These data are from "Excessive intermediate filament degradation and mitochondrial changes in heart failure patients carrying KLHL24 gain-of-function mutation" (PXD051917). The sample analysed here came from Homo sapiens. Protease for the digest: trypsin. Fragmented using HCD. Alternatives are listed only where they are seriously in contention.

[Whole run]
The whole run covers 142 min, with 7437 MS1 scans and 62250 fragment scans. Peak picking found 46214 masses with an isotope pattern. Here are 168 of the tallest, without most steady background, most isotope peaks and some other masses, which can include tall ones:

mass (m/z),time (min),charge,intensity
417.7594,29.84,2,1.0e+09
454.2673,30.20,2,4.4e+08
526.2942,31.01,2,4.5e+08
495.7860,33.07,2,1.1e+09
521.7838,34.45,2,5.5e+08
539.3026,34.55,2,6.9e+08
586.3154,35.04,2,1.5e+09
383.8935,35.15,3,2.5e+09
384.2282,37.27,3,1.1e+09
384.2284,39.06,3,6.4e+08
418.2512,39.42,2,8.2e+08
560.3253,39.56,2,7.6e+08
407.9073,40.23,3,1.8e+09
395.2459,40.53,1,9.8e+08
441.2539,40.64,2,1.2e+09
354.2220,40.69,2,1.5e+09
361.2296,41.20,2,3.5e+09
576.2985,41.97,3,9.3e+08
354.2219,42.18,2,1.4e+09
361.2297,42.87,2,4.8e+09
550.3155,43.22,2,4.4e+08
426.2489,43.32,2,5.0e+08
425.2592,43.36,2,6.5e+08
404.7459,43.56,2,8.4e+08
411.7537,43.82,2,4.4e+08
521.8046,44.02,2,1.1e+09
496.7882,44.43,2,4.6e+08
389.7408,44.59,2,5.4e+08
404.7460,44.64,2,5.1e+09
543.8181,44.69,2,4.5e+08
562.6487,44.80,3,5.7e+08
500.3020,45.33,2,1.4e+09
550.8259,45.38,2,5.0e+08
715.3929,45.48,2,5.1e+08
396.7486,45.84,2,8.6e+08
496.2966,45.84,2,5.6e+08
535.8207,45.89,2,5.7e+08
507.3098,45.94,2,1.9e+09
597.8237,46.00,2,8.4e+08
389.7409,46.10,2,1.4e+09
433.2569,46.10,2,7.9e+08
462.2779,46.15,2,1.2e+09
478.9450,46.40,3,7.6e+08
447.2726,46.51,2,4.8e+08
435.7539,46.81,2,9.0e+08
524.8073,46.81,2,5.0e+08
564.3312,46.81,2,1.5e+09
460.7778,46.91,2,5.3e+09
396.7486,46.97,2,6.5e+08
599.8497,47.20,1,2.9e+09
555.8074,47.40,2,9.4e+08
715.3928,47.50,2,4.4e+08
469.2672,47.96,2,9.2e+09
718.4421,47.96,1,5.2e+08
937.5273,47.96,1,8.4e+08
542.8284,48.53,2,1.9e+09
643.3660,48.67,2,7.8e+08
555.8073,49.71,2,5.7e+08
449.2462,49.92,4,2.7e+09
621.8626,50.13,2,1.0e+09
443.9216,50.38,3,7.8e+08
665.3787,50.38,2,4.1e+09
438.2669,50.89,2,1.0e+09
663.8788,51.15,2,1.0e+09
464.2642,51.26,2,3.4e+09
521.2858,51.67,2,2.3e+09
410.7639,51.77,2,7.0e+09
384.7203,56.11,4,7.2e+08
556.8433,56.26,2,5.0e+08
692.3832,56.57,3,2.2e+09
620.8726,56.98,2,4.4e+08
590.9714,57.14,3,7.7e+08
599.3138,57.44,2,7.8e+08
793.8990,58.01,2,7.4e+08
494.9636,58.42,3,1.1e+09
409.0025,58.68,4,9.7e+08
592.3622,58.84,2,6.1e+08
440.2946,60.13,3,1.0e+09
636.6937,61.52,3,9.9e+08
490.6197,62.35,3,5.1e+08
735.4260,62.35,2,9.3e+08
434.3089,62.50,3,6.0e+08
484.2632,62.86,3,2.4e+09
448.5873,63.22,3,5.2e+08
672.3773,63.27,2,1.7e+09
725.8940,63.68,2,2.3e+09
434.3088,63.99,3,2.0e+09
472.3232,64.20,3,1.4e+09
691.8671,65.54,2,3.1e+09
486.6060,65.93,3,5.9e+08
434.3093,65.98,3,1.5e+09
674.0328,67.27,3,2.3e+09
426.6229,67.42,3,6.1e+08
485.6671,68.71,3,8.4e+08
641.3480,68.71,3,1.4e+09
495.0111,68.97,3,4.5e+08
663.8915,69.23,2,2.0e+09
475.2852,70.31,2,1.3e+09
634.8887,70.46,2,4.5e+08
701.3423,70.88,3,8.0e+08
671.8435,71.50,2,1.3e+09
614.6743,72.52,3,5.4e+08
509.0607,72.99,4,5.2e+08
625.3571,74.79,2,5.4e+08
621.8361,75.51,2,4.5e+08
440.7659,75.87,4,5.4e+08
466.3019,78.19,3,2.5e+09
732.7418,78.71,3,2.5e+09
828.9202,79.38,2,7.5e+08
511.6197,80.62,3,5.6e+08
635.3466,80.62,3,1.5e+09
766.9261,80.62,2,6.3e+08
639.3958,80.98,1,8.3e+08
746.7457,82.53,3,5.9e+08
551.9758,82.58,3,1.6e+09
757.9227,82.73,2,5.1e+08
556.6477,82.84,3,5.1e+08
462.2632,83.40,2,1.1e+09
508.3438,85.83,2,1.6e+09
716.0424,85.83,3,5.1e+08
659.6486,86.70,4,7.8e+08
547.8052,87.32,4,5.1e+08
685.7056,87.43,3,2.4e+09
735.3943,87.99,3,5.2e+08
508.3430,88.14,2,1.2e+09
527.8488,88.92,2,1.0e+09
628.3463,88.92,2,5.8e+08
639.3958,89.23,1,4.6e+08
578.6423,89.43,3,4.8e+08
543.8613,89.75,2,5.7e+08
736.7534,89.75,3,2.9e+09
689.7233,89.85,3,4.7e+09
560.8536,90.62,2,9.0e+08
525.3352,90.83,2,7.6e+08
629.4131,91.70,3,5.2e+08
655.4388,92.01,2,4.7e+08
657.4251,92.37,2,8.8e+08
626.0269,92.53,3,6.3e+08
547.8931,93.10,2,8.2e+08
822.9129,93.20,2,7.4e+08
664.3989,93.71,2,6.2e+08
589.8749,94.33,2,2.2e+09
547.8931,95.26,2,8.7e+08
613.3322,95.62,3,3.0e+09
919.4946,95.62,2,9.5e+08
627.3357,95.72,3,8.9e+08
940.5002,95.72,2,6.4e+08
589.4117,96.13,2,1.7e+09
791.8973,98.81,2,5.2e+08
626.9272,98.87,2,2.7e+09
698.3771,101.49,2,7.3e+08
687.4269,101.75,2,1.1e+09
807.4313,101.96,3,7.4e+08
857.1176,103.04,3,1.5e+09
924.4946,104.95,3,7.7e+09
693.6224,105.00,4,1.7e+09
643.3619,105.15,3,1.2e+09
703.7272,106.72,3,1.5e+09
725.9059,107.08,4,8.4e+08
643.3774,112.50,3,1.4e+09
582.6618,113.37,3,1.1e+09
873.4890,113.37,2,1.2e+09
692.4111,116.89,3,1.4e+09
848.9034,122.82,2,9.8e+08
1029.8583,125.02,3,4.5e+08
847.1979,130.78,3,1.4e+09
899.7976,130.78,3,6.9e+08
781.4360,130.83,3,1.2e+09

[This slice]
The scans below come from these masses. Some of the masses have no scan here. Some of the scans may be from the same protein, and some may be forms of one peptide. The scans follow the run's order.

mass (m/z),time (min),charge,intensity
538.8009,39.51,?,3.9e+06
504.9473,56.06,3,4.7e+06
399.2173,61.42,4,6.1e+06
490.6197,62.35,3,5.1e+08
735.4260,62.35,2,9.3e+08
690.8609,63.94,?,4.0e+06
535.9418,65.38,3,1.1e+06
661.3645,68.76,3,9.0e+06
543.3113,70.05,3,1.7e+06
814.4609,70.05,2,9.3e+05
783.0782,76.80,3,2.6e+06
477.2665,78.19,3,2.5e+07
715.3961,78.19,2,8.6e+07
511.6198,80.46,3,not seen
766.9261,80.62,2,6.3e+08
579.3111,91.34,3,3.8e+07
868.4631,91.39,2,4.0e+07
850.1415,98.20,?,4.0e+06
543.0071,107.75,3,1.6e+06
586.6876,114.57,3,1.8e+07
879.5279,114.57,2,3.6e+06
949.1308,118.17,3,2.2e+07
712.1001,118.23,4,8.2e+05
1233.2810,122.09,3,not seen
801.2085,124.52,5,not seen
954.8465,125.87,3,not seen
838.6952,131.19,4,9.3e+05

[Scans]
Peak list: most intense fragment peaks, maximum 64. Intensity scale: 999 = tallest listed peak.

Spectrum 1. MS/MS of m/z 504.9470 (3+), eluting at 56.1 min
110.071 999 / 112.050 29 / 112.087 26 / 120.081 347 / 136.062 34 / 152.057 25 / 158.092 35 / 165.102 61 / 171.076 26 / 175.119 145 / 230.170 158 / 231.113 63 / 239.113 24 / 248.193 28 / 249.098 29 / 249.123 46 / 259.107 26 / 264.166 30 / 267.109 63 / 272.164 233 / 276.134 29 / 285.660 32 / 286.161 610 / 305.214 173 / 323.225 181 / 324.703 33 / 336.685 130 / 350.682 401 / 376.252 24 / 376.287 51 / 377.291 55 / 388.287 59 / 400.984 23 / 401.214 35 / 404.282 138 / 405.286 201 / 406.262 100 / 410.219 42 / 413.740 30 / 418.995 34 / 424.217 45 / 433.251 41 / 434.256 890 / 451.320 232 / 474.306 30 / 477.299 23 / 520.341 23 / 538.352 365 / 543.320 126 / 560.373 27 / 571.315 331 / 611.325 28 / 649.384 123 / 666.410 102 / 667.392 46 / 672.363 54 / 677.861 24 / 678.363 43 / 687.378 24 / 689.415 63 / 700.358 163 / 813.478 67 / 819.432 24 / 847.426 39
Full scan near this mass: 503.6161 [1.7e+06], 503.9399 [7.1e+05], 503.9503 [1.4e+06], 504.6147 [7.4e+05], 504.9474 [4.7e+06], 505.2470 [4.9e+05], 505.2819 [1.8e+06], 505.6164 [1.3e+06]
Fragment assignments:
y1: 451.320
y2: 538.352
y3: 666.410
y4: 813.478
b1: 434.256
b2: 571.315
b2++: 286.161
b3: 700.358
b3++: 350.682
b4: 847.426
b4++: 424.217
y2-H2O: 520.341
y3-NH3: 649.384
y3-H2O++: 324.703
a1: 406.262
a2: 543.320
a3: 672.363
a4: 819.432
internal HE-CO: 239.113
internal HE-H2O: 249.098
internal HE: 267.109
internal FQ: 276.134
immonium H: 110.071
immonium F: 120.081
intact tag: 305.214
Suggested sequence: (+304.21)-EHEFQSK(+304.21), 99%
From: V-type proton ATPase subunit G 2 (ATP6V1G2, O95670)

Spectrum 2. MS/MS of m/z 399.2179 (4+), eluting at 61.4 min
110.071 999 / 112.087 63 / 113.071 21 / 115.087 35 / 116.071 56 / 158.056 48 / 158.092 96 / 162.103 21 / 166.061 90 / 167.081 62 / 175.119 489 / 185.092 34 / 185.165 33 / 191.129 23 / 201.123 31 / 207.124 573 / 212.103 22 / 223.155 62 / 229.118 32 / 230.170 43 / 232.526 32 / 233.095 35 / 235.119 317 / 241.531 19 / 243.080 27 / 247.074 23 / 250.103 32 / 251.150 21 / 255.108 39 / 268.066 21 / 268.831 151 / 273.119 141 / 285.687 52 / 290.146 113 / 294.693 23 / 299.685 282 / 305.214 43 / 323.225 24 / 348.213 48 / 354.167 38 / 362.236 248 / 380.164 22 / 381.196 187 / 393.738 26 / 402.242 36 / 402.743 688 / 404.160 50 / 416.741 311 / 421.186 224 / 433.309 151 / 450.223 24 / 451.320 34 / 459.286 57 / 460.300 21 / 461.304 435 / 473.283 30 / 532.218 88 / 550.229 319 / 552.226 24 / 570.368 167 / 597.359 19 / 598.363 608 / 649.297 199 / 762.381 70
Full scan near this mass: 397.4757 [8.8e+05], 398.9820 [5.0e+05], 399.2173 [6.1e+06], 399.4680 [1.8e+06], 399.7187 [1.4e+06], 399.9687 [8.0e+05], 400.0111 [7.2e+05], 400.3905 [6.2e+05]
Fragment assignments:
y1: 175.119
y2: 290.146
y3: 421.186
y4: 550.229
y5: 649.297
y6: 762.381
y7++: 450.223
b1: 362.236
b2: 461.304
b3: 598.363
b3++: 299.685
b4++: 348.213
b5++: 416.741
b6++: 473.283
y1-NH3: 158.092
y2-NH3: 273.119
y3-NH3: 404.160
y4-H2O: 532.218
a2: 433.309
a3: 570.368
internal VE-CO: 201.123
internal HP-CO: 207.124
internal HI-CO: 223.155
internal VE: 229.118
internal HP: 235.119
internal MD: 247.074
internal HI: 251.150
immonium H: 110.071
immonium R-NH3: 112.087
intact tag: 305.214
Suggested sequence: (+304.21)-GVHPHIVEMDR, 99%
From: Nebulette (NEBL, O76041)

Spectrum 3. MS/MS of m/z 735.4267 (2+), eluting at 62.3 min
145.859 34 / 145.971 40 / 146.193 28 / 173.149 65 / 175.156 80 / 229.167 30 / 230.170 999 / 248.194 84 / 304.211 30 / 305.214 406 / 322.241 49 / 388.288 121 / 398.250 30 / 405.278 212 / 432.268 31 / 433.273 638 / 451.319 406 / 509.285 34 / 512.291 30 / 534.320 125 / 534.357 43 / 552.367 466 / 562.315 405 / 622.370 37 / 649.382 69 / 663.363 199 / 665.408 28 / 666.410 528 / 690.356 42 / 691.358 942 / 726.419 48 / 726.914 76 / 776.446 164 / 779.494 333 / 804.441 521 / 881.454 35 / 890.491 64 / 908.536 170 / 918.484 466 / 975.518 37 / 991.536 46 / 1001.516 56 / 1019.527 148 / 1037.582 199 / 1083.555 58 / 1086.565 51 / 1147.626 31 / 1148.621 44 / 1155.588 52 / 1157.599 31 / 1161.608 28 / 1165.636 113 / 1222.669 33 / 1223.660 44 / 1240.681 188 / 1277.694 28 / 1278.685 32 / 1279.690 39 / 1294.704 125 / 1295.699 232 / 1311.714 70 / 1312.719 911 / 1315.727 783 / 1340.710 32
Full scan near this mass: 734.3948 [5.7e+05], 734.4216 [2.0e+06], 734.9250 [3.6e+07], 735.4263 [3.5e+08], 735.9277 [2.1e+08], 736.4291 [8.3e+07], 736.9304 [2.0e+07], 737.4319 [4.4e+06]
Fragment assignments:
y1: 451.319
y2: 552.367
y3: 666.410
y4: 779.494
y5: 908.536
y6: 1037.582
b1: 433.273
b2: 562.315
b3: 691.358
b4: 804.441
b5: 918.484
b6: 1019.527
y2-H2O: 534.357
y3-NH3: 649.382
b6-H2O: 1001.516
a1: 405.278
a2: 534.320
a3: 663.363
a4: 776.446
a5: 890.491
a6: 991.536
precursor-H2O++: 726.419
precursor-NH3++: 726.914
intact tag: 305.214
Suggested sequence: (+304.21)-QEELNTK(+304.21), 99%
From: Myosin light chain 3 (MYL3, P08590)

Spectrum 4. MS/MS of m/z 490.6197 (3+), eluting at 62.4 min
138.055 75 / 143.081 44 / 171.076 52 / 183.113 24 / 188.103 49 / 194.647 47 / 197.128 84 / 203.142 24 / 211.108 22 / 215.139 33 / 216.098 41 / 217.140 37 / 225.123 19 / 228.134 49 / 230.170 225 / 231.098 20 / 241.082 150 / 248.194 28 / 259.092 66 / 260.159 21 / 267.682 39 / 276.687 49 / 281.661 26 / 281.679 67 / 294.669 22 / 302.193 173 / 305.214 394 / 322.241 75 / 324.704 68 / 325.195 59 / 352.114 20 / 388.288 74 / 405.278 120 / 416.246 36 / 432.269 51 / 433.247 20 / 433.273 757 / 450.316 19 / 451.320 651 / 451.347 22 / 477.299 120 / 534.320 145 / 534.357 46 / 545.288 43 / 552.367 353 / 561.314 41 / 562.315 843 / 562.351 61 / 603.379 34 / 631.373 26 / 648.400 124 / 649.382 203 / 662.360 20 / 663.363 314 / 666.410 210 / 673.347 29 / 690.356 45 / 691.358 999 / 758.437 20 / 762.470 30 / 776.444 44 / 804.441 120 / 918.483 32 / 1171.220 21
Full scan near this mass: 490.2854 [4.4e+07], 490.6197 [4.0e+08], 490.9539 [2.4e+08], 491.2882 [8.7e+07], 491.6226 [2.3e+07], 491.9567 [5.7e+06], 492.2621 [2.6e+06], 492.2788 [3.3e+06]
The same neutral mass as scan 3, in a different charge state and at about the same time. The peaks in common include scan 3's b1, b2, b3, b4, b5, y1, y2 and y3.
Fragment assignments:
y1: 451.320
y2: 552.367
y2++: 276.687
y3: 666.410
b1: 433.273
b2: 562.315
b3: 691.358
b4: 804.441
b5: 918.483
y2-H2O: 534.357
y2-H2O++: 267.682
y3-H2O: 648.400
y3-NH3: 649.382
y3-H2O++: 324.704
y3-NH3++: 325.195
y4-NH3: 762.470
b2-NH3: 545.288
b3-H2O: 673.347
a1: 405.278
a2: 534.320
a3: 663.363
a4: 776.444
internal NT-CO: 188.103
internal NT: 216.098
internal LN: 228.134
internal EE-CO: 231.098
internal EE-H2O: 241.082
internal EE: 259.092
intact tag: 305.214
Suggested sequence: (+304.21)-QEELNTK(+304.21), 99%
From: Myosin light chain 3 (MYL3, P08590)

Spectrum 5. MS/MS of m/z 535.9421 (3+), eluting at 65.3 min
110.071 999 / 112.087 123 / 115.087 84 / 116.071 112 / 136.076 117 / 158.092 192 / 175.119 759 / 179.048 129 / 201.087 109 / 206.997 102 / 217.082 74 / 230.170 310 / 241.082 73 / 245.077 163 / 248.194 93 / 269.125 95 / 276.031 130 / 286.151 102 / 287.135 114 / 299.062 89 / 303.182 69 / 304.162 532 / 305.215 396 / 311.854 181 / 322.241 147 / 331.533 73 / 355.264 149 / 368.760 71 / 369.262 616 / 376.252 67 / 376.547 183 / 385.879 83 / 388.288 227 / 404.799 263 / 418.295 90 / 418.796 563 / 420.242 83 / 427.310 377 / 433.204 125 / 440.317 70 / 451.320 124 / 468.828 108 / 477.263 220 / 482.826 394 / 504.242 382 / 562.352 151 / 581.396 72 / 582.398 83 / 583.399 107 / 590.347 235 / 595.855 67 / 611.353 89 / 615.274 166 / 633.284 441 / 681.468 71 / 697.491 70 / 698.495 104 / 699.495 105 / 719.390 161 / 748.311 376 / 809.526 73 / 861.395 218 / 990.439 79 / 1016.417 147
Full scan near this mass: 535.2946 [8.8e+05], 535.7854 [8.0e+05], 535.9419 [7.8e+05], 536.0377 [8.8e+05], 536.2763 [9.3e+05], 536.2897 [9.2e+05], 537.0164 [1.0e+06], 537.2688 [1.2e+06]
Fragment assignments:
y1: 179.048
y2: 611.353
b1: 420.242
b2: 477.263
b3: 590.347
b4: 719.390
a3: 562.352
intact tag: 305.215
Suggested sequence: (+304.21)-DGLEM(+15.99)EK(+304.21)C(+57.02), 90%
From: Translationally-controlled tumor protein (TPT1, P13693)

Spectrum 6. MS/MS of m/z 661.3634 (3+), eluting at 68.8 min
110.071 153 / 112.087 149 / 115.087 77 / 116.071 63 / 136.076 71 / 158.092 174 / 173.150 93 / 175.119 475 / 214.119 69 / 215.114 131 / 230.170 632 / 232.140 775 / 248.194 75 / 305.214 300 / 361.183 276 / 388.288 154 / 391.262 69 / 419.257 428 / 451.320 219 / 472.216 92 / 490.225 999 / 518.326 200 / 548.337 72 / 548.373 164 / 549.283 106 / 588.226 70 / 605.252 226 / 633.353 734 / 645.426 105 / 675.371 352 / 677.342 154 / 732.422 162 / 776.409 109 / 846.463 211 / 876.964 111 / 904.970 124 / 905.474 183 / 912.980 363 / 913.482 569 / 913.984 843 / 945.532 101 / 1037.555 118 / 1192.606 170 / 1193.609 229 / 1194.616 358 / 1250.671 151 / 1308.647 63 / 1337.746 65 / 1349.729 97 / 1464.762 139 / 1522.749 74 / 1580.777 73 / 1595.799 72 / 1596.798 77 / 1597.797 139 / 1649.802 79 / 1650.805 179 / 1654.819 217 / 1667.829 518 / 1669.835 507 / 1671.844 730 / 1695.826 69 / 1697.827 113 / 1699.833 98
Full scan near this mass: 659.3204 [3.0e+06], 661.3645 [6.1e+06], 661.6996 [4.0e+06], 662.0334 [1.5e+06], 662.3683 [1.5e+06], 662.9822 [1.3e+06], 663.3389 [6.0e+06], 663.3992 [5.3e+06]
Fragment assignments:
y1: 175.119
y2: 232.140
y3: 361.183
y4: 490.225
y5: 605.252
y6: 1037.555
y8: 1250.671
y9: 1349.729
y9++: 675.371
y10: 1464.762
b1: 419.257
b2: 518.326
b3: 633.353
b4: 732.422
b5: 846.463
b6: 945.532
y1-NH3: 158.092
y2-NH3: 215.114
y4-H2O: 472.216
y5-NH3: 588.226
a1: 391.262
internal VN: 214.119
internal K(+304.21)D: 548.337
immonium R-NH3: 112.087
intact tag: 305.214
Suggested sequence: (+304.21)-NVDVNVK(+304.21)DEEGR, 99%
From: Acyl-CoA-binding domain-containing protein 6 (ACBD6, Q9BR61)

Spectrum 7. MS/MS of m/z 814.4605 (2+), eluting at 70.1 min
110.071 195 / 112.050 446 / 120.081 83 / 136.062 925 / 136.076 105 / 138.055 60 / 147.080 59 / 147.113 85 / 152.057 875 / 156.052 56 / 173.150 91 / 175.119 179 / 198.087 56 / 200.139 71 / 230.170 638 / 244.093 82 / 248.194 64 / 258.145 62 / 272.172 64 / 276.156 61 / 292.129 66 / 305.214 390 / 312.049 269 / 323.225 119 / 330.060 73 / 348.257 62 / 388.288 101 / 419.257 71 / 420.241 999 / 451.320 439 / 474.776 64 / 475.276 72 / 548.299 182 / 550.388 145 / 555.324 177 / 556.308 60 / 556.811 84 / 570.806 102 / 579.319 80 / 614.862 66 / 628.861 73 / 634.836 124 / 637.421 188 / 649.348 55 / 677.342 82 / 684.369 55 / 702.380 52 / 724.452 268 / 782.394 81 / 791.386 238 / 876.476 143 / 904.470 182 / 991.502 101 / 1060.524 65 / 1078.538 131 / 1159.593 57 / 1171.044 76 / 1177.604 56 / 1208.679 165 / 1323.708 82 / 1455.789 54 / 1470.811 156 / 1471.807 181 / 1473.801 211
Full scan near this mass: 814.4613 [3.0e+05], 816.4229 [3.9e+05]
Fragment assignments:
y1: 451.320
y2: 550.388
y3: 637.421
y4: 724.452
y8: 1208.679
b1: 420.241
b2: 548.299
b3: 677.342
b4: 791.386
b5: 904.470
b6: 991.502
b7: 1078.538
b8: 1177.604
b7-H2O: 1060.524
b8-H2O: 1159.593
a3: 649.348
a5: 876.476
intact tag: 305.214
Suggested sequence: (+304.21)-N(+0.98)QENISSVK(+304.21), 99%
From: Nebulette (NEBL, O76041)

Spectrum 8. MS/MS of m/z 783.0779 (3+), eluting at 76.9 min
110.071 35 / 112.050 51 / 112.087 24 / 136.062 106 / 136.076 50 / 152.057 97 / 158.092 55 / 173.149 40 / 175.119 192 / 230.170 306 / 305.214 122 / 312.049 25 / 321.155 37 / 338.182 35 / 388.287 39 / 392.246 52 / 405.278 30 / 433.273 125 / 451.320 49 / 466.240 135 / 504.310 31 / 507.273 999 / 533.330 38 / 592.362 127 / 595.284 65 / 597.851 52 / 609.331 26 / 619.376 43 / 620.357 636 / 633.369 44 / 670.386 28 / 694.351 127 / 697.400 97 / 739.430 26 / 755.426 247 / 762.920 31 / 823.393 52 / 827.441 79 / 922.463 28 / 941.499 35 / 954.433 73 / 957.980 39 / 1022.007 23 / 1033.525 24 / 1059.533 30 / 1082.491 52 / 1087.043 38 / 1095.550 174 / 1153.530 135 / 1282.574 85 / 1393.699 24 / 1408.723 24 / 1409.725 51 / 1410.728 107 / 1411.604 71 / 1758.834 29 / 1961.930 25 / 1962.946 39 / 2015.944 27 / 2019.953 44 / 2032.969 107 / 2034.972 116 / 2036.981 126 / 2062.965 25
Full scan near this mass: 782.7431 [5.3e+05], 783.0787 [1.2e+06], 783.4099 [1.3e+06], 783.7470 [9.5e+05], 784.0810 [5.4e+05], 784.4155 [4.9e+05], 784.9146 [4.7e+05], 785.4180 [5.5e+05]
Fragment assignments:
y1: 175.119
y2: 338.182
y3: 466.240
y4: 595.284
y5: 694.351
y6: 823.393
y7: 954.433
y8: 1082.491
y9: 1153.530
y10: 1282.574
y11: 1411.604
y12++: 922.463
y13++: 957.980
b1: 433.273
b2: 504.310
b4++: 533.330
b5++: 597.851
b6++: 633.369
b7++: 697.400
b8++: 762.920
b9++: 827.441
b11++: 941.499
y1-NH3: 158.092
y2-NH3: 321.155
a1: 405.278
immonium R-NH3: 112.087
immonium Y: 136.076
intact tag: 305.214
Suggested sequence: (+304.21)-QAK(+304.21)EEAQMEVEQYR, 99%
From: V-type proton ATPase subunit G 2 (ATP6V1G2, O95670)

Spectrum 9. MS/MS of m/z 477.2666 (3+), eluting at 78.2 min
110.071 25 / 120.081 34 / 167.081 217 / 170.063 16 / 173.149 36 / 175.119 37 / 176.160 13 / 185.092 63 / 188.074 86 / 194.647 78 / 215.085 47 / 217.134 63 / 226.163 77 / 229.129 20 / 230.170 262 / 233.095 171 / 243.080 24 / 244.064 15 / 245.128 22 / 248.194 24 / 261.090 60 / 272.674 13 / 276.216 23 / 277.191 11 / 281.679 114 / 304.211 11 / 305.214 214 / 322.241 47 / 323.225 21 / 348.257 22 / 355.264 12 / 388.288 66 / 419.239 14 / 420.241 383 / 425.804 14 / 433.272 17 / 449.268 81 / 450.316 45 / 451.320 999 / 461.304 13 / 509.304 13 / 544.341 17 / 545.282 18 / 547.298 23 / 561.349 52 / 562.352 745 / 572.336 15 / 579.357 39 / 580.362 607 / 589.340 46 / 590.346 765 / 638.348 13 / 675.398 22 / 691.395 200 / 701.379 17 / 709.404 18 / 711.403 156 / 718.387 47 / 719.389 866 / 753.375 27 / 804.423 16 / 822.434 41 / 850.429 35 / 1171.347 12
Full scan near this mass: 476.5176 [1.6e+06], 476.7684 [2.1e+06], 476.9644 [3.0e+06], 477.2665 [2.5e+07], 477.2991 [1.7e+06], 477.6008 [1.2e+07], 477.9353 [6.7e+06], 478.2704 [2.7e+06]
Relative to scan 5, this peptide measures about 176.03 Da lighter. The peaks in common include that scan's b1, b3 and b4.
Fragment assignments:
y1: 451.320
y1++: 226.163
y2: 580.362
y3: 711.403
b1: 420.241
b3: 590.346
b4: 719.389
b5: 850.429
y2-H2O++: 281.679
y4-H2O: 822.434
b3-H2O: 572.336
b4-H2O: 701.379
a2: 449.268
a3: 562.352
a4: 691.395
internal EM-CO: 233.095
internal EM-H2O: 243.080
internal EM: 261.090
intact tag: 305.214
Suggested sequence: (+304.21)-DGLEMEK(+304.21), 95%
From: Translationally-controlled tumor protein (TPT1, P13693)

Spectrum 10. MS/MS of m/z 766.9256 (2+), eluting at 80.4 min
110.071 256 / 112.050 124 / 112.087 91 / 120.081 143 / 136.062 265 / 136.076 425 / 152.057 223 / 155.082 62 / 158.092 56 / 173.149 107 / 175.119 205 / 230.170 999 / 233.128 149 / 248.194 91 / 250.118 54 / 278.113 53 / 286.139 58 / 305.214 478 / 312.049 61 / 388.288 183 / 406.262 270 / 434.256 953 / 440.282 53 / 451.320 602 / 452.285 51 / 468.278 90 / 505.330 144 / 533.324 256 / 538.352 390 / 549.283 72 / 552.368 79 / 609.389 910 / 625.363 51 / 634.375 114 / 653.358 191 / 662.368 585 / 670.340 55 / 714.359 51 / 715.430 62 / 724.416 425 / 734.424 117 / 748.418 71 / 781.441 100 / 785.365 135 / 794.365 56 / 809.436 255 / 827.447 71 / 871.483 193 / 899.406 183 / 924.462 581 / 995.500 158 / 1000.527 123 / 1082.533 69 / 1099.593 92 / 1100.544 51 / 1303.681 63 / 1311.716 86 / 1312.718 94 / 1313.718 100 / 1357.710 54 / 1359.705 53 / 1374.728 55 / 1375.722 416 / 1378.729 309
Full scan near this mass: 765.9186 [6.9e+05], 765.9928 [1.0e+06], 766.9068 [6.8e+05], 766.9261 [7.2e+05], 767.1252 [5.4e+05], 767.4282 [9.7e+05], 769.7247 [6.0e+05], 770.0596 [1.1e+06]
Fragment assignments:
y1: 451.320
y2: 538.352
y3: 609.389
y4: 724.416
y5: 871.483
y6: 1000.527
y7: 1099.593
b1: 434.256
b2: 533.324
b3: 662.368
b4: 809.436
b5: 924.462
b6: 995.500
b7: 1082.533
a1: 406.262
a2: 505.330
a3: 634.375
a4: 781.441
immonium F: 120.081
intact tag: 305.214
Suggested sequence: (+304.21)-EVEFDASK(+304.21), 99%
From: Myosin light chain 3 (MYL3, P08590)

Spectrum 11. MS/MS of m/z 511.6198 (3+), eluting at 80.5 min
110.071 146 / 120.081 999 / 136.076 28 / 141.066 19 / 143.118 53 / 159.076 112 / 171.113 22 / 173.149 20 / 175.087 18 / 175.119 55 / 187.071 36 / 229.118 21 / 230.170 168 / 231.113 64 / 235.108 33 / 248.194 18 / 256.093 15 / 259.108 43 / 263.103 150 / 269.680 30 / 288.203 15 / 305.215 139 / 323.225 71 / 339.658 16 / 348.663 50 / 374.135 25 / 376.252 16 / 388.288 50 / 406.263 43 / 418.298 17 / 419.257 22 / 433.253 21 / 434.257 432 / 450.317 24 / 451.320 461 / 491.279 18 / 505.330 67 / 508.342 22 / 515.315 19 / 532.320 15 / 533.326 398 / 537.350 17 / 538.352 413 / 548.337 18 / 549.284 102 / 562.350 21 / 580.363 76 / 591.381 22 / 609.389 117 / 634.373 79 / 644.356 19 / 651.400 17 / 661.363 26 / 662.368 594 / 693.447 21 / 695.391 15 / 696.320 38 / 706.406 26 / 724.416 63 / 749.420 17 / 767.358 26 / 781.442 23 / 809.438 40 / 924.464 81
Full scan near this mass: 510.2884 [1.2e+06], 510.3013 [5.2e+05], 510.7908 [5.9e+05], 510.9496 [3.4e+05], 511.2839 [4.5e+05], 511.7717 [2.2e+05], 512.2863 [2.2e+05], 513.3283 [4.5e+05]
Same neutral mass as scan 10, in a different charge state and at about the same time. Recurring here: that scan's b2, b3, b4, b5, y1, y2, y3 and y4.
Fragment assignments:
y1: 451.320
y2: 538.352
y2++: 269.680
y3: 609.389
y4: 724.416
b1: 434.257
b2: 533.326
b3: 662.368
b4: 809.438
b5: 924.464
y3-H2O: 591.381
y4-H2O: 706.406
b2-H2O: 515.315
b3-H2O: 644.356
a1: 406.263
a2: 505.330
a3: 634.373
a4: 781.442
internal AS-H2O: 141.066
internal AS: 159.076
internal DA: 187.071
internal VE: 229.118
internal FD-CO: 235.108
internal FD: 263.103
immonium F: 120.081
intact tag: 305.215
Suggested sequence: (+304.21)-EVEFDASK(+304.21), 99%
From: Myosin light chain 3 (MYL3, P08590)

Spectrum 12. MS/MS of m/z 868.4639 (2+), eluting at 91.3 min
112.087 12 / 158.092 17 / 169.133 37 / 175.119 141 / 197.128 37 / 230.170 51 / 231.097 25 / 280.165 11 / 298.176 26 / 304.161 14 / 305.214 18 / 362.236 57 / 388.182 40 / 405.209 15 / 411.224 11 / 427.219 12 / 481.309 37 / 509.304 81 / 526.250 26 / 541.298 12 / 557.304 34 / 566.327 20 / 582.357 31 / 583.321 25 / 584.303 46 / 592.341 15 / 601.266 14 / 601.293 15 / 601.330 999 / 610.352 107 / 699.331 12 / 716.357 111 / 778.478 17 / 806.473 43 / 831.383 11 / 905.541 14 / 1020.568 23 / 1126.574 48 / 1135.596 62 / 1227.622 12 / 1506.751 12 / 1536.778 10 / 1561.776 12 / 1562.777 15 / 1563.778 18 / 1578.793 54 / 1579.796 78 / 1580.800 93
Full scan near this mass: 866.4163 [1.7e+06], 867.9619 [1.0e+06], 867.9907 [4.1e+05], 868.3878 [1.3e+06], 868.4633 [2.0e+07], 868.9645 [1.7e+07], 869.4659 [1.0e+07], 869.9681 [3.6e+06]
Fragment assignments:
y1: 175.119
y2: 304.161
y3: 405.209
y5: 601.330
y6: 716.357
y7: 831.383
y10: 1126.574
y11: 1227.622
b1: 362.236
b2: 509.304
b3: 610.352
b5: 806.473
b6: 905.541
b7: 1020.568
b8: 1135.596
y1-NH3: 158.092
y3-NH3: 388.182
y5-H2O: 583.321
y5-NH3: 584.303
y6-NH3: 699.331
b3-H2O: 592.341
a2: 481.309
a3: 582.357
a5: 778.478
internal PV-CO: 169.133
internal PV: 197.128
internal TE: 231.097
internal TPV-H2O: 280.165
internal TPV: 298.176
internal PVVD: 411.224
internal PVTE: 427.219
internal PVVDD: 526.250
immonium R-NH3: 112.087
intact tag: 305.214
Suggested sequence: (+304.21)-GFTPVVDDPVTER, 99%
From: Nebulette (NEBL, O76041)

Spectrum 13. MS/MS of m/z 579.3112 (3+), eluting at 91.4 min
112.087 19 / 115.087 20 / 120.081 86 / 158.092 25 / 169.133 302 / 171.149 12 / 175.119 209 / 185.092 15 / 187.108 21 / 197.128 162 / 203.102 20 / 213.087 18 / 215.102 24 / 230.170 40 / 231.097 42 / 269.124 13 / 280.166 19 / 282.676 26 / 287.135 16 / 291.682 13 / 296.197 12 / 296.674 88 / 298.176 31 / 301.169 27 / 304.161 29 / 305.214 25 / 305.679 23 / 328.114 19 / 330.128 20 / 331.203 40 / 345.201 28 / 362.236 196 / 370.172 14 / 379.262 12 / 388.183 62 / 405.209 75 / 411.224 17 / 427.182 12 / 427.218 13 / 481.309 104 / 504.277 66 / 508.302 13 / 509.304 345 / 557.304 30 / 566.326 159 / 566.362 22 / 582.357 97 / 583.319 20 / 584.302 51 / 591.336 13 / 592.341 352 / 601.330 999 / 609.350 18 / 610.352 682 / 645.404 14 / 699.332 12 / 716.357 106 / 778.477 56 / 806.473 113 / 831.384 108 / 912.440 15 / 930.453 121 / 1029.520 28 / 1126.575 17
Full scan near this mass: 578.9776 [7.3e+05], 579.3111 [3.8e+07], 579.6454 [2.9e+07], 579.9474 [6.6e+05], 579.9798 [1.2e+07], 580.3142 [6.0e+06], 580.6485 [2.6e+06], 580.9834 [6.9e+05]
Same neutral mass as scan 12, in a different charge state and at about the same time. Recurring here: scan 12's b5, y1, y2, y3, y5, y6, y7 and y10.
Fragment assignments:
y1: 175.119
y2: 304.161
y3: 405.209
y4: 504.277
y5: 601.330
y5++: 301.169
y6: 716.357
y7: 831.384
y8: 930.453
y9: 1029.520
y10: 1126.575
b1: 362.236
b2: 509.304
b3: 610.352
b5: 806.473
y1-NH3: 158.092
y2-NH3: 287.135
y3-NH3: 388.183
y5-H2O: 583.319
y5-NH3: 584.302
y6-NH3: 699.332
y8-H2O: 912.440
b3-H2O: 592.341
a2: 481.309
a3: 582.357
a5: 778.477
internal PV-CO: 169.133
internal DP-CO: 185.092
internal VD-CO: 187.108
internal PV: 197.128
internal TE-CO: 203.102
internal DP: 213.087
internal VD: 215.102
internal TE: 231.097
internal TPV-H2O: 280.166
internal PVV: 296.197
internal TPV: 298.176
internal DDP: 328.114
internal VDD: 330.128
internal PVVD: 411.224
internal VDDP: 427.182
internal PVTE: 427.218
immonium R-NH3: 112.087
immonium F: 120.081
intact tag: 305.214
Suggested sequence: (+304.21)-GFTPVVDDPVTER, 99%
From: Nebulette (NEBL, O76041)

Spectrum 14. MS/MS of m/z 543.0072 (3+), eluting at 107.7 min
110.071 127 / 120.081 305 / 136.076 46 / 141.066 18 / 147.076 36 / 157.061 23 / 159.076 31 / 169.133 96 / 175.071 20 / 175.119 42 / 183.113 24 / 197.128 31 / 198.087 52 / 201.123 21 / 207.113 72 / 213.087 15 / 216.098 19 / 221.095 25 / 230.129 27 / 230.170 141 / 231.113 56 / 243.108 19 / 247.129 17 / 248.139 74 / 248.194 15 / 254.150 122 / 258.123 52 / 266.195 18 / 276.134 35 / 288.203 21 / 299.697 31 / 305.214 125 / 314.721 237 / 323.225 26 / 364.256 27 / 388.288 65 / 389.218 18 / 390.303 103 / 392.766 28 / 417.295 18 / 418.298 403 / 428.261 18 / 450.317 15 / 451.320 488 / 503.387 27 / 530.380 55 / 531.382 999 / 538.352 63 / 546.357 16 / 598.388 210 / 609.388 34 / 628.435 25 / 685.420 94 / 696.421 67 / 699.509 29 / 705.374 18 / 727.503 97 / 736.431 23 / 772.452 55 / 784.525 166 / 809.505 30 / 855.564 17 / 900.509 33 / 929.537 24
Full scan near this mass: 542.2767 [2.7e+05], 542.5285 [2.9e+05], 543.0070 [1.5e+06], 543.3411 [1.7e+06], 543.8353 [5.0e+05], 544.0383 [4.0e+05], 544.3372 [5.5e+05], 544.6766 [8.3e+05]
Fragment assignments:
y1: 451.320
y2: 598.388
y2++: 299.697
y3: 685.420
y4: 772.452
y6: 900.509
b1: 418.298
b2: 531.382
b3: 628.435
b4: 727.503
b5: 784.525
b6: 855.564
a1: 390.303
a2: 503.387
a4: 699.509
internal AS-H2O: 141.066
internal SS-CO: 147.076
internal SS-H2O: 157.061
internal AS: 159.076
internal PV-CO: 169.133
internal SS: 175.071
internal PV: 197.128
internal GAS-H2O: 198.087
internal GAS: 216.098
internal PVG: 254.150
immonium F: 120.081
intact tag: 305.214
Suggested sequence: (+304.21)-ILPVGASSFK(+304.21), 99%
From: Beta-enolase (ENO3, P13929)

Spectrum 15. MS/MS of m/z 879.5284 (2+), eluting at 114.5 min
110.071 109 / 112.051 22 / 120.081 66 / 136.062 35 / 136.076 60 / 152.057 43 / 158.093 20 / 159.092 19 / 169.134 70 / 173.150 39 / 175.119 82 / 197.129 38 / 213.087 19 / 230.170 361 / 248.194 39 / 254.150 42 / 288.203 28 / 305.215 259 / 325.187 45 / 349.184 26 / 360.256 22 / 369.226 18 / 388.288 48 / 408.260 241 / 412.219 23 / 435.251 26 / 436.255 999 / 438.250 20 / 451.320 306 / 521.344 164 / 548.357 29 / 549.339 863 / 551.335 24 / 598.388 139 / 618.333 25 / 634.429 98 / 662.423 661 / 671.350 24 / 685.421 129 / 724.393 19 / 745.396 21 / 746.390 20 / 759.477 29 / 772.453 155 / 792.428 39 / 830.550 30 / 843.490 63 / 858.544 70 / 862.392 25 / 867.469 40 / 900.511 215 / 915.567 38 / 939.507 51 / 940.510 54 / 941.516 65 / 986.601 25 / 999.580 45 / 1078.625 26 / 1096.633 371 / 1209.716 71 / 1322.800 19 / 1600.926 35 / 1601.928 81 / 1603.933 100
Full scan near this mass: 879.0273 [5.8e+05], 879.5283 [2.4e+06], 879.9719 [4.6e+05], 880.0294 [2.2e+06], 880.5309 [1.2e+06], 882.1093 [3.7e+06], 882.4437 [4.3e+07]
Relative to scan 14, this peptide measures about 131.04 Da heavier. Shared peaks include that scan's y1, y2, y3, y4 and y6. Shifted by that mass: scan 14's b1 to 549.339 (b2 here), b2 to 662.423 (b3 here), b3 to 759.477 (b4 here), b4 to 858.544 (b5 here), b5 to 915.567 (b6 here).
Fragment assignments:
y1: 451.320
y2: 598.388
y3: 685.421
y4: 772.453
y5: 843.490
y6: 900.511
y7: 999.580
y8: 1096.633
y9: 1209.716
y10: 1322.800
b1: 436.255
b2: 549.339
b3: 662.423
b4: 759.477
b5: 858.544
b6: 915.567
b7: 986.601
y8-H2O: 1078.625
a1: 408.260
a2: 521.344
a3: 634.429
a5: 830.550
internal PV-CO: 169.134
internal PV: 197.129
internal PVG: 254.150
internal PVGA: 325.187
internal PVGAS: 412.219
immonium F: 120.081
intact tag: 305.215
Suggested sequence: (+304.21)-MILPVGASSFK(+304.21), 99%
From: Beta-enolase (ENO3, P13929)

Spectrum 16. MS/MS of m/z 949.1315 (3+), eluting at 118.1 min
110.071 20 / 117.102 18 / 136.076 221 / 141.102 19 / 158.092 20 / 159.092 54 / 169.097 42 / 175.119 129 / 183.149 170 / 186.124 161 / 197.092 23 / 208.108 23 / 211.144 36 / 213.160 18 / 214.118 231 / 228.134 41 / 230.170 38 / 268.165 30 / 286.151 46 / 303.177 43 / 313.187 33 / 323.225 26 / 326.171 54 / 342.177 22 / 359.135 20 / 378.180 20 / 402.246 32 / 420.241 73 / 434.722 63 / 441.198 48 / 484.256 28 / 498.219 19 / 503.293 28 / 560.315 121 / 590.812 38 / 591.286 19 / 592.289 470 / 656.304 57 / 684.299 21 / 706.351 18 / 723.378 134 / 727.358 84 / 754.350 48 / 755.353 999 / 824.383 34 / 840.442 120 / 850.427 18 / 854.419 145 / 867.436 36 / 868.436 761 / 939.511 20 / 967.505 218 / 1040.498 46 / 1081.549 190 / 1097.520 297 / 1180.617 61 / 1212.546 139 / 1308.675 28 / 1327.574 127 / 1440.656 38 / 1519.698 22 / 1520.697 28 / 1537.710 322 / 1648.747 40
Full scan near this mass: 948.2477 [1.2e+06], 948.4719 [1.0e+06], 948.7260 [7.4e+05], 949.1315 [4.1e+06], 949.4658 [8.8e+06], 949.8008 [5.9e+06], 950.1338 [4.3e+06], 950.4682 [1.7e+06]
Fragment assignments:
y1: 175.119
y2: 303.177
y3: 402.246
y4: 503.293
y5: 560.315
y6: 723.378
y7: 854.419
y8: 1040.498
y9: 1097.520
y10: 1212.546
y11: 1327.574
y12: 1440.656
y13: 1537.710
b1: 420.241
b3: 592.289
b4: 755.353
b5: 868.436
b6: 967.505
b7: 1081.549
b8: 1180.617
b9: 1308.675
y1-NH3: 158.092
y2-NH3: 286.151
y6-NH3: 706.351
y13-H2O: 1519.698
y13-NH3: 1520.697
y14-NH3: 1648.747
y14-H2O++: 824.383
b5-H2O: 850.427
a4: 727.358
a5: 840.442
a6: 939.511
internal PI-CO: 183.149
internal VN-CO: 186.124
internal PI: 211.144
internal IV: 213.160
internal VN: 214.118
internal VQ: 228.134
internal VNV: 313.187
internal PID: 326.171
internal NVQ: 342.177
internal DGW: 359.135
internal PIDD: 441.198
internal PIDDG: 498.219
internal PIDDGW: 684.299
immonium Y: 136.076
immonium W: 159.092
Suggested sequence: (+304.21)-DGDYIVNVQPIDDGWMYGTVQR, 99%
From: Nebulette (NEBL, O76041)

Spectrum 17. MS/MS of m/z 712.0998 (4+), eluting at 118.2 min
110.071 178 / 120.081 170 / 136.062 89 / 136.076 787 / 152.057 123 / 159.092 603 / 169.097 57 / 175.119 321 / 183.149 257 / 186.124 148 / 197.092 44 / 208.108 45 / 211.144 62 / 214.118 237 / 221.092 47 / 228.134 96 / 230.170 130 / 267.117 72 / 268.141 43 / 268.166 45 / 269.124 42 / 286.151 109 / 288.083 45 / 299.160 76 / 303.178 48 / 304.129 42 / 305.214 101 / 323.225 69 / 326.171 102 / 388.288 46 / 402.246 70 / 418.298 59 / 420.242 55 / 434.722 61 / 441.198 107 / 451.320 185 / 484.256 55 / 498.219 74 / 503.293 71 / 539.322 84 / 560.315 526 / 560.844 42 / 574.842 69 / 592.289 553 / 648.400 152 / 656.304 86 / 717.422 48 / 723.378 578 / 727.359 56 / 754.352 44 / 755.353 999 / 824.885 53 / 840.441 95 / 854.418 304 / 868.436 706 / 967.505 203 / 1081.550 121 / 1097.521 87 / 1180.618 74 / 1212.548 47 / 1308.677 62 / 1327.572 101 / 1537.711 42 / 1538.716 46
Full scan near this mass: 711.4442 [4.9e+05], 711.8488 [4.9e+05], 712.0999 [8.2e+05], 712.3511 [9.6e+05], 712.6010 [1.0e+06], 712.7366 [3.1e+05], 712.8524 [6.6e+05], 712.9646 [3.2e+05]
The same neutral mass as scan 16, in a different charge state and at about the same time. Shared peaks include scan 16's y4, y5, y6, y7, y9, y10, y11 and y13.
Fragment assignments:
y1: 175.119
y2: 303.178
y3: 402.246
y4: 503.293
y5: 560.315
y6: 723.378
y7: 854.418
y9: 1097.521
y10: 1212.548
y11: 1327.572
y13: 1537.711
b1: 420.242
b3: 592.289
b4: 755.353
b5: 868.436
b6: 967.505
b7: 1081.550
b8: 1180.618
b9: 1308.677
y2-NH3: 286.151
a4: 727.359
a5: 840.441
internal PI-CO: 183.149
internal VN-CO: 186.124
internal PI: 211.144
internal VN: 214.118
internal YG: 221.092
internal VQ: 228.134
internal DDG: 288.083
internal PID: 326.171
internal PIDD: 441.198
internal PIDDG: 498.219
immonium Y: 136.076
immonium W: 159.092
intact tag: 305.214
y13 M+1: 1538.716
Suggested sequence: (+304.21)-DGDYIVNVQPIDDGWMYGTVQR, 99%
From: Nebulette (NEBL, O76041)

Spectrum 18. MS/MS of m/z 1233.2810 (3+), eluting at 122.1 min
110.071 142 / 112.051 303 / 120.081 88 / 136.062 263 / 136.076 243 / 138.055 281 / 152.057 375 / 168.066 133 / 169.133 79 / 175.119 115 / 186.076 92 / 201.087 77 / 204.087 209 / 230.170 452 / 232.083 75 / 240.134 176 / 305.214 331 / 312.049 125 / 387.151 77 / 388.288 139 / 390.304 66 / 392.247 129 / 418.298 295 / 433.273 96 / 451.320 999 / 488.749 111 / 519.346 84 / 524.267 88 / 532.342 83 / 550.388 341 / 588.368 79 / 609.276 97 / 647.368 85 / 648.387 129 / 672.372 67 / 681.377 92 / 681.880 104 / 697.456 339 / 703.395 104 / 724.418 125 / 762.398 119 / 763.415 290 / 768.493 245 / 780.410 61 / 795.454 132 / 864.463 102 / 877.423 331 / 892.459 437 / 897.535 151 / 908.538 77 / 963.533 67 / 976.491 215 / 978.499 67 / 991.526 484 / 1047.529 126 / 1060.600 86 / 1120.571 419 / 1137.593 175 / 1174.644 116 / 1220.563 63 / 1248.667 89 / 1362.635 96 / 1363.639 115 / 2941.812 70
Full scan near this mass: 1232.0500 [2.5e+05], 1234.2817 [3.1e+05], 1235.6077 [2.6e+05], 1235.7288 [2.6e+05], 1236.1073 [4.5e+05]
Fragment assignments:
y1: 451.320
y2: 550.388
y3: 697.456
y4: 768.493
y5: 897.535
y6: 1060.600
y7: 1174.644
b8: 1248.667
b9++: 681.377
b9-H2O++: 672.372
immonium F: 120.081
immonium Y: 136.076
intact tag: 305.214
b9++ M+1: 681.880
Suggested sequence: LTEDEVEK(+304.21)LMAGQEDSNGC(+57.02)INYEAFVK(+304.21), 90%
From: Myosin light chain 3 (MYL3, P08590)

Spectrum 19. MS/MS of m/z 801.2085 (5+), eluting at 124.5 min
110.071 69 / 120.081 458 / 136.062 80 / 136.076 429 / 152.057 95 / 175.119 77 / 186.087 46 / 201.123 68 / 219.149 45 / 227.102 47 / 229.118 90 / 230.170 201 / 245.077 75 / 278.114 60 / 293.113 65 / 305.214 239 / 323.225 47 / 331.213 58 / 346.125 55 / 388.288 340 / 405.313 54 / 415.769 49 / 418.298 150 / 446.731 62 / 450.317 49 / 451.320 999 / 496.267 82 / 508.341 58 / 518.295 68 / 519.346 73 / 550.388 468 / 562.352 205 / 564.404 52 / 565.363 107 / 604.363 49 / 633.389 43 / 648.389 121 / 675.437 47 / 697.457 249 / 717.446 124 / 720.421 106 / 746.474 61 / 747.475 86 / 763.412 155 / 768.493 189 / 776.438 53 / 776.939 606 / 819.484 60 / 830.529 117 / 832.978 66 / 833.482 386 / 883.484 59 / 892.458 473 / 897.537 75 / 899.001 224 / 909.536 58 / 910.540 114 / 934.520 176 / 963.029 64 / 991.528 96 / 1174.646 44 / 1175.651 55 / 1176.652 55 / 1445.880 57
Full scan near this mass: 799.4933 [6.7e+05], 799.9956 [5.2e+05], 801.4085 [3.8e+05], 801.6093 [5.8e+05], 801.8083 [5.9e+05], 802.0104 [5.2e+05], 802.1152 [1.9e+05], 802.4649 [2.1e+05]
Against scan 18, this peptide measures about 304.18 Da heavier. Shared peaks include that scan's y1, y2, y3, y4, y5 and y7. Moved by the same mass, divided by the ion's charge: that scan's b9++ to 833.482.
Fragment assignments:
y1: 451.320
y2: 550.388
y3: 697.457
y4: 768.493
y5: 897.537
y7: 1174.646
b1: 418.298
b2: 519.346
b3: 648.389
b4: 763.412
b5: 892.458
b6: 991.528
b8++: 776.939
b9++: 833.482
b10++: 899.001
b11++: 934.520
b12++: 963.029
internal GQ: 186.087
internal EV-CO: 201.123
internal EV: 229.118
internal ED: 245.077
internal NY: 278.114
internal YE: 293.113
internal TED: 346.125
internal EK(+304.21): 562.352
internal EK(+304.21)L: 675.437
immonium F: 120.081
immonium Y: 136.076
intact tag: 305.214
y7 M+1: 1175.651
y7 M+2: 1176.652
Suggested sequence: (+304.21)-LTEDEVEK(+304.21)LMAGQEDSNGC(+57.02)INYEAFVK(+304.21), 99%
From: Myosin light chain 3 (MYL3, P08590)

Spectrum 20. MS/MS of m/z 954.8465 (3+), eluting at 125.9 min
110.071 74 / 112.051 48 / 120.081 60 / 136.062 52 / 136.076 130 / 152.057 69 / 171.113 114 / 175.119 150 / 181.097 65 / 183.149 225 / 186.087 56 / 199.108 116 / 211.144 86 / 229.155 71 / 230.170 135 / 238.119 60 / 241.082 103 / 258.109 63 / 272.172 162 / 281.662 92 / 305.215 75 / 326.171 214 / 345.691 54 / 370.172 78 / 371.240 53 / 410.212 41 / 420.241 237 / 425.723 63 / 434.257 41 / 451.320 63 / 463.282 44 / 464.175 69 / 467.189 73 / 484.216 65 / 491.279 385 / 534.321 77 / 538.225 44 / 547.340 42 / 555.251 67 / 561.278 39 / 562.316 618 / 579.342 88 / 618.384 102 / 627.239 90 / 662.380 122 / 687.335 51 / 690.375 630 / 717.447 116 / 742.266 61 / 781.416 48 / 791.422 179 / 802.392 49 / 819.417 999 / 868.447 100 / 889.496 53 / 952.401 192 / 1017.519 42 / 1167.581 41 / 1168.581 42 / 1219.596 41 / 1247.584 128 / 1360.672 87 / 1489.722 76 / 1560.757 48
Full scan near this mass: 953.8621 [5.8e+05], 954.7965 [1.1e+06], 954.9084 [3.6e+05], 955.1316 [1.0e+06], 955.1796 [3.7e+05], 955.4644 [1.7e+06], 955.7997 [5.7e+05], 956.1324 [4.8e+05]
Fragment assignments: -
Suggested sequence: unknown

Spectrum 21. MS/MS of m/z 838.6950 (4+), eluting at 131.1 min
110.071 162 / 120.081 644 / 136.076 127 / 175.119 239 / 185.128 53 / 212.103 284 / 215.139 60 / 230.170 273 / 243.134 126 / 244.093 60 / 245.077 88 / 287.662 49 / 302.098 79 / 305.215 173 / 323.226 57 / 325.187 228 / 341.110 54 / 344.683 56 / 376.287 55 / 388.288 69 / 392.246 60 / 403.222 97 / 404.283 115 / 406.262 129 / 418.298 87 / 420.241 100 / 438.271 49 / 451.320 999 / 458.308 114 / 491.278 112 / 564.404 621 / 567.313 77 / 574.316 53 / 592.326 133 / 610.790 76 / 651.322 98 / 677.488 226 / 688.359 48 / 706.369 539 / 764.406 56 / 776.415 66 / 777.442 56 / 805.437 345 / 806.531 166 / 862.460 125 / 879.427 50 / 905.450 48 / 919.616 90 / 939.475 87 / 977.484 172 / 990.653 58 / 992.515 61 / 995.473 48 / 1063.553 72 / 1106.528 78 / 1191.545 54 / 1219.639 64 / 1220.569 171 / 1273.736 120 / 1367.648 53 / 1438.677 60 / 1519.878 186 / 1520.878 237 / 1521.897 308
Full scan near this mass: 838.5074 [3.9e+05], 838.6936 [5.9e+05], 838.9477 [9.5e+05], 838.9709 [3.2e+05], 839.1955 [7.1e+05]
Fragment assignments:
y1: 451.320
y2: 564.404
y3: 677.488
y4: 806.531
y5: 919.616
y6: 990.653
b1: 420.241
b2: 491.278
b3: 592.326
b4: 706.369
b5: 805.437
b6: 862.460
b7: 977.484
b8: 1106.528
b10: 1220.569
b11: 1367.648
b12: 1438.677
b3-H2O: 574.316
b4-H2O: 688.359
a1: 392.246
a5: 777.442
internal AL: 185.128
internal PN: 212.103
internal LE-CO: 215.139
internal LE: 243.134
internal EN: 244.093
internal DE: 245.077
internal GDE: 302.098
internal PNI: 325.187
internal PNIL: 438.271
internal PNILE: 567.313
immonium F: 120.081
intact tag: 305.215
Suggested sequence: (+304.21)-DATNVGDEGGFAPNILENNEALELLK(+304.21), 99%
From: Beta-enolase (ENO3, P13929)

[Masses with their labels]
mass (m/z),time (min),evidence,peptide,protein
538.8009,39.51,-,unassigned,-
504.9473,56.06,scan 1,(+304.21)-EHEFQSK(+304.21),ATP6V1G2
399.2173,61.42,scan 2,(+304.21)-GVHPHIVEMDR,NEBL
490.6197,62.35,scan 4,(+304.21)-QEELNTK(+304.21),MYL3
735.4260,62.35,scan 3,(+304.21)-QEELNTK(+304.21),MYL3
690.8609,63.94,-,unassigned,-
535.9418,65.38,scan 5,(+304.21)-DGLEM(+15.99)EK(+304.21)C(+57.02),TPT1
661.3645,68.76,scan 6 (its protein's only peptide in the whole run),(+304.21)-NVDVNVK(+304.21)DEEGR,ACBD6 (rests on one peptide)
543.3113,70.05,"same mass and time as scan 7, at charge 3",(+304.21)-N(+0.98)QENISSVK(+304.21),NEBL
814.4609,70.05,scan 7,(+304.21)-N(+0.98)QENISSVK(+304.21),NEBL
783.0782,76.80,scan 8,(+304.21)-QAK(+304.21)EEAQMEVEQYR,ATP6V1G2
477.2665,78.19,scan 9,(+304.21)-DGLEMEK(+304.21),TPT1
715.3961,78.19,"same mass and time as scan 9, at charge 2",(+304.21)-DGLEMEK(+304.21),TPT1
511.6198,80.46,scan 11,(+304.21)-EVEFDASK(+304.21),MYL3
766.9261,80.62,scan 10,(+304.21)-EVEFDASK(+304.21),MYL3
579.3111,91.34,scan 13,(+304.21)-GFTPVVDDPVTER,NEBL
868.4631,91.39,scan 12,(+304.21)-GFTPVVDDPVTER,NEBL
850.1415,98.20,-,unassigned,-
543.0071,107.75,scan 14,(+304.21)-ILPVGASSFK(+304.21),ENO3
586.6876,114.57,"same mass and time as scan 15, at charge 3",(+304.21)-MILPVGASSFK(+304.21),ENO3
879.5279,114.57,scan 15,(+304.21)-MILPVGASSFK(+304.21),ENO3
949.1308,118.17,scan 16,(+304.21)-DGDYIVNVQPIDDGWMYGTVQR,NEBL
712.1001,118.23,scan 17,(+304.21)-DGDYIVNVQPIDDGWMYGTVQR,NEBL
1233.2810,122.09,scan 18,LTEDEVEK(+304.21)LMAGQEDSNGC(+57.02)INYEAFVK(+304.21),MYL3
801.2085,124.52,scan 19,(+304.21)-LTEDEVEK(+304.21)LMAGQEDSNGC(+57.02)INYEAFVK(+304.21),MYL3
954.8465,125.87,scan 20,unassigned,-
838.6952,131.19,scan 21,(+304.21)-DATNVGDEGGFAPNILENNEALELLK(+304.21),ENO3

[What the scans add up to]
- Scans 1 and 8: 2 peptides of V-type proton ATPase subunit G 2 (ATP6V1G2, O95670). These scans cover residues 35-48 and 52-58 of its 118 residues.
- Scans 2, 7, 12, 13, 16 and 17: 4 peptides of Nebulette (NEBL, O76041). These scans cover residues 741-749, 796-808, 823-833 and 977-998 of its 1014 residues.
- Scans 3, 4, 10, 11, 18 and 19: 3 peptides of Myosin light chain 3 (MYL3, P08590). These scans cover residues 34-41, 101-107 and 164-190 of its 195 residues.
- Scans 5 and 9: 2 peptides of Translationally-controlled tumor protein (TPT1, P13693). These scans cover residues 165-172 of its 172 residues.
- Scans 14, 15 and 21: 3 peptides of Beta-enolase (ENO3, P13929). These scans cover residues 169-179 and 203-228 of its 434 residues.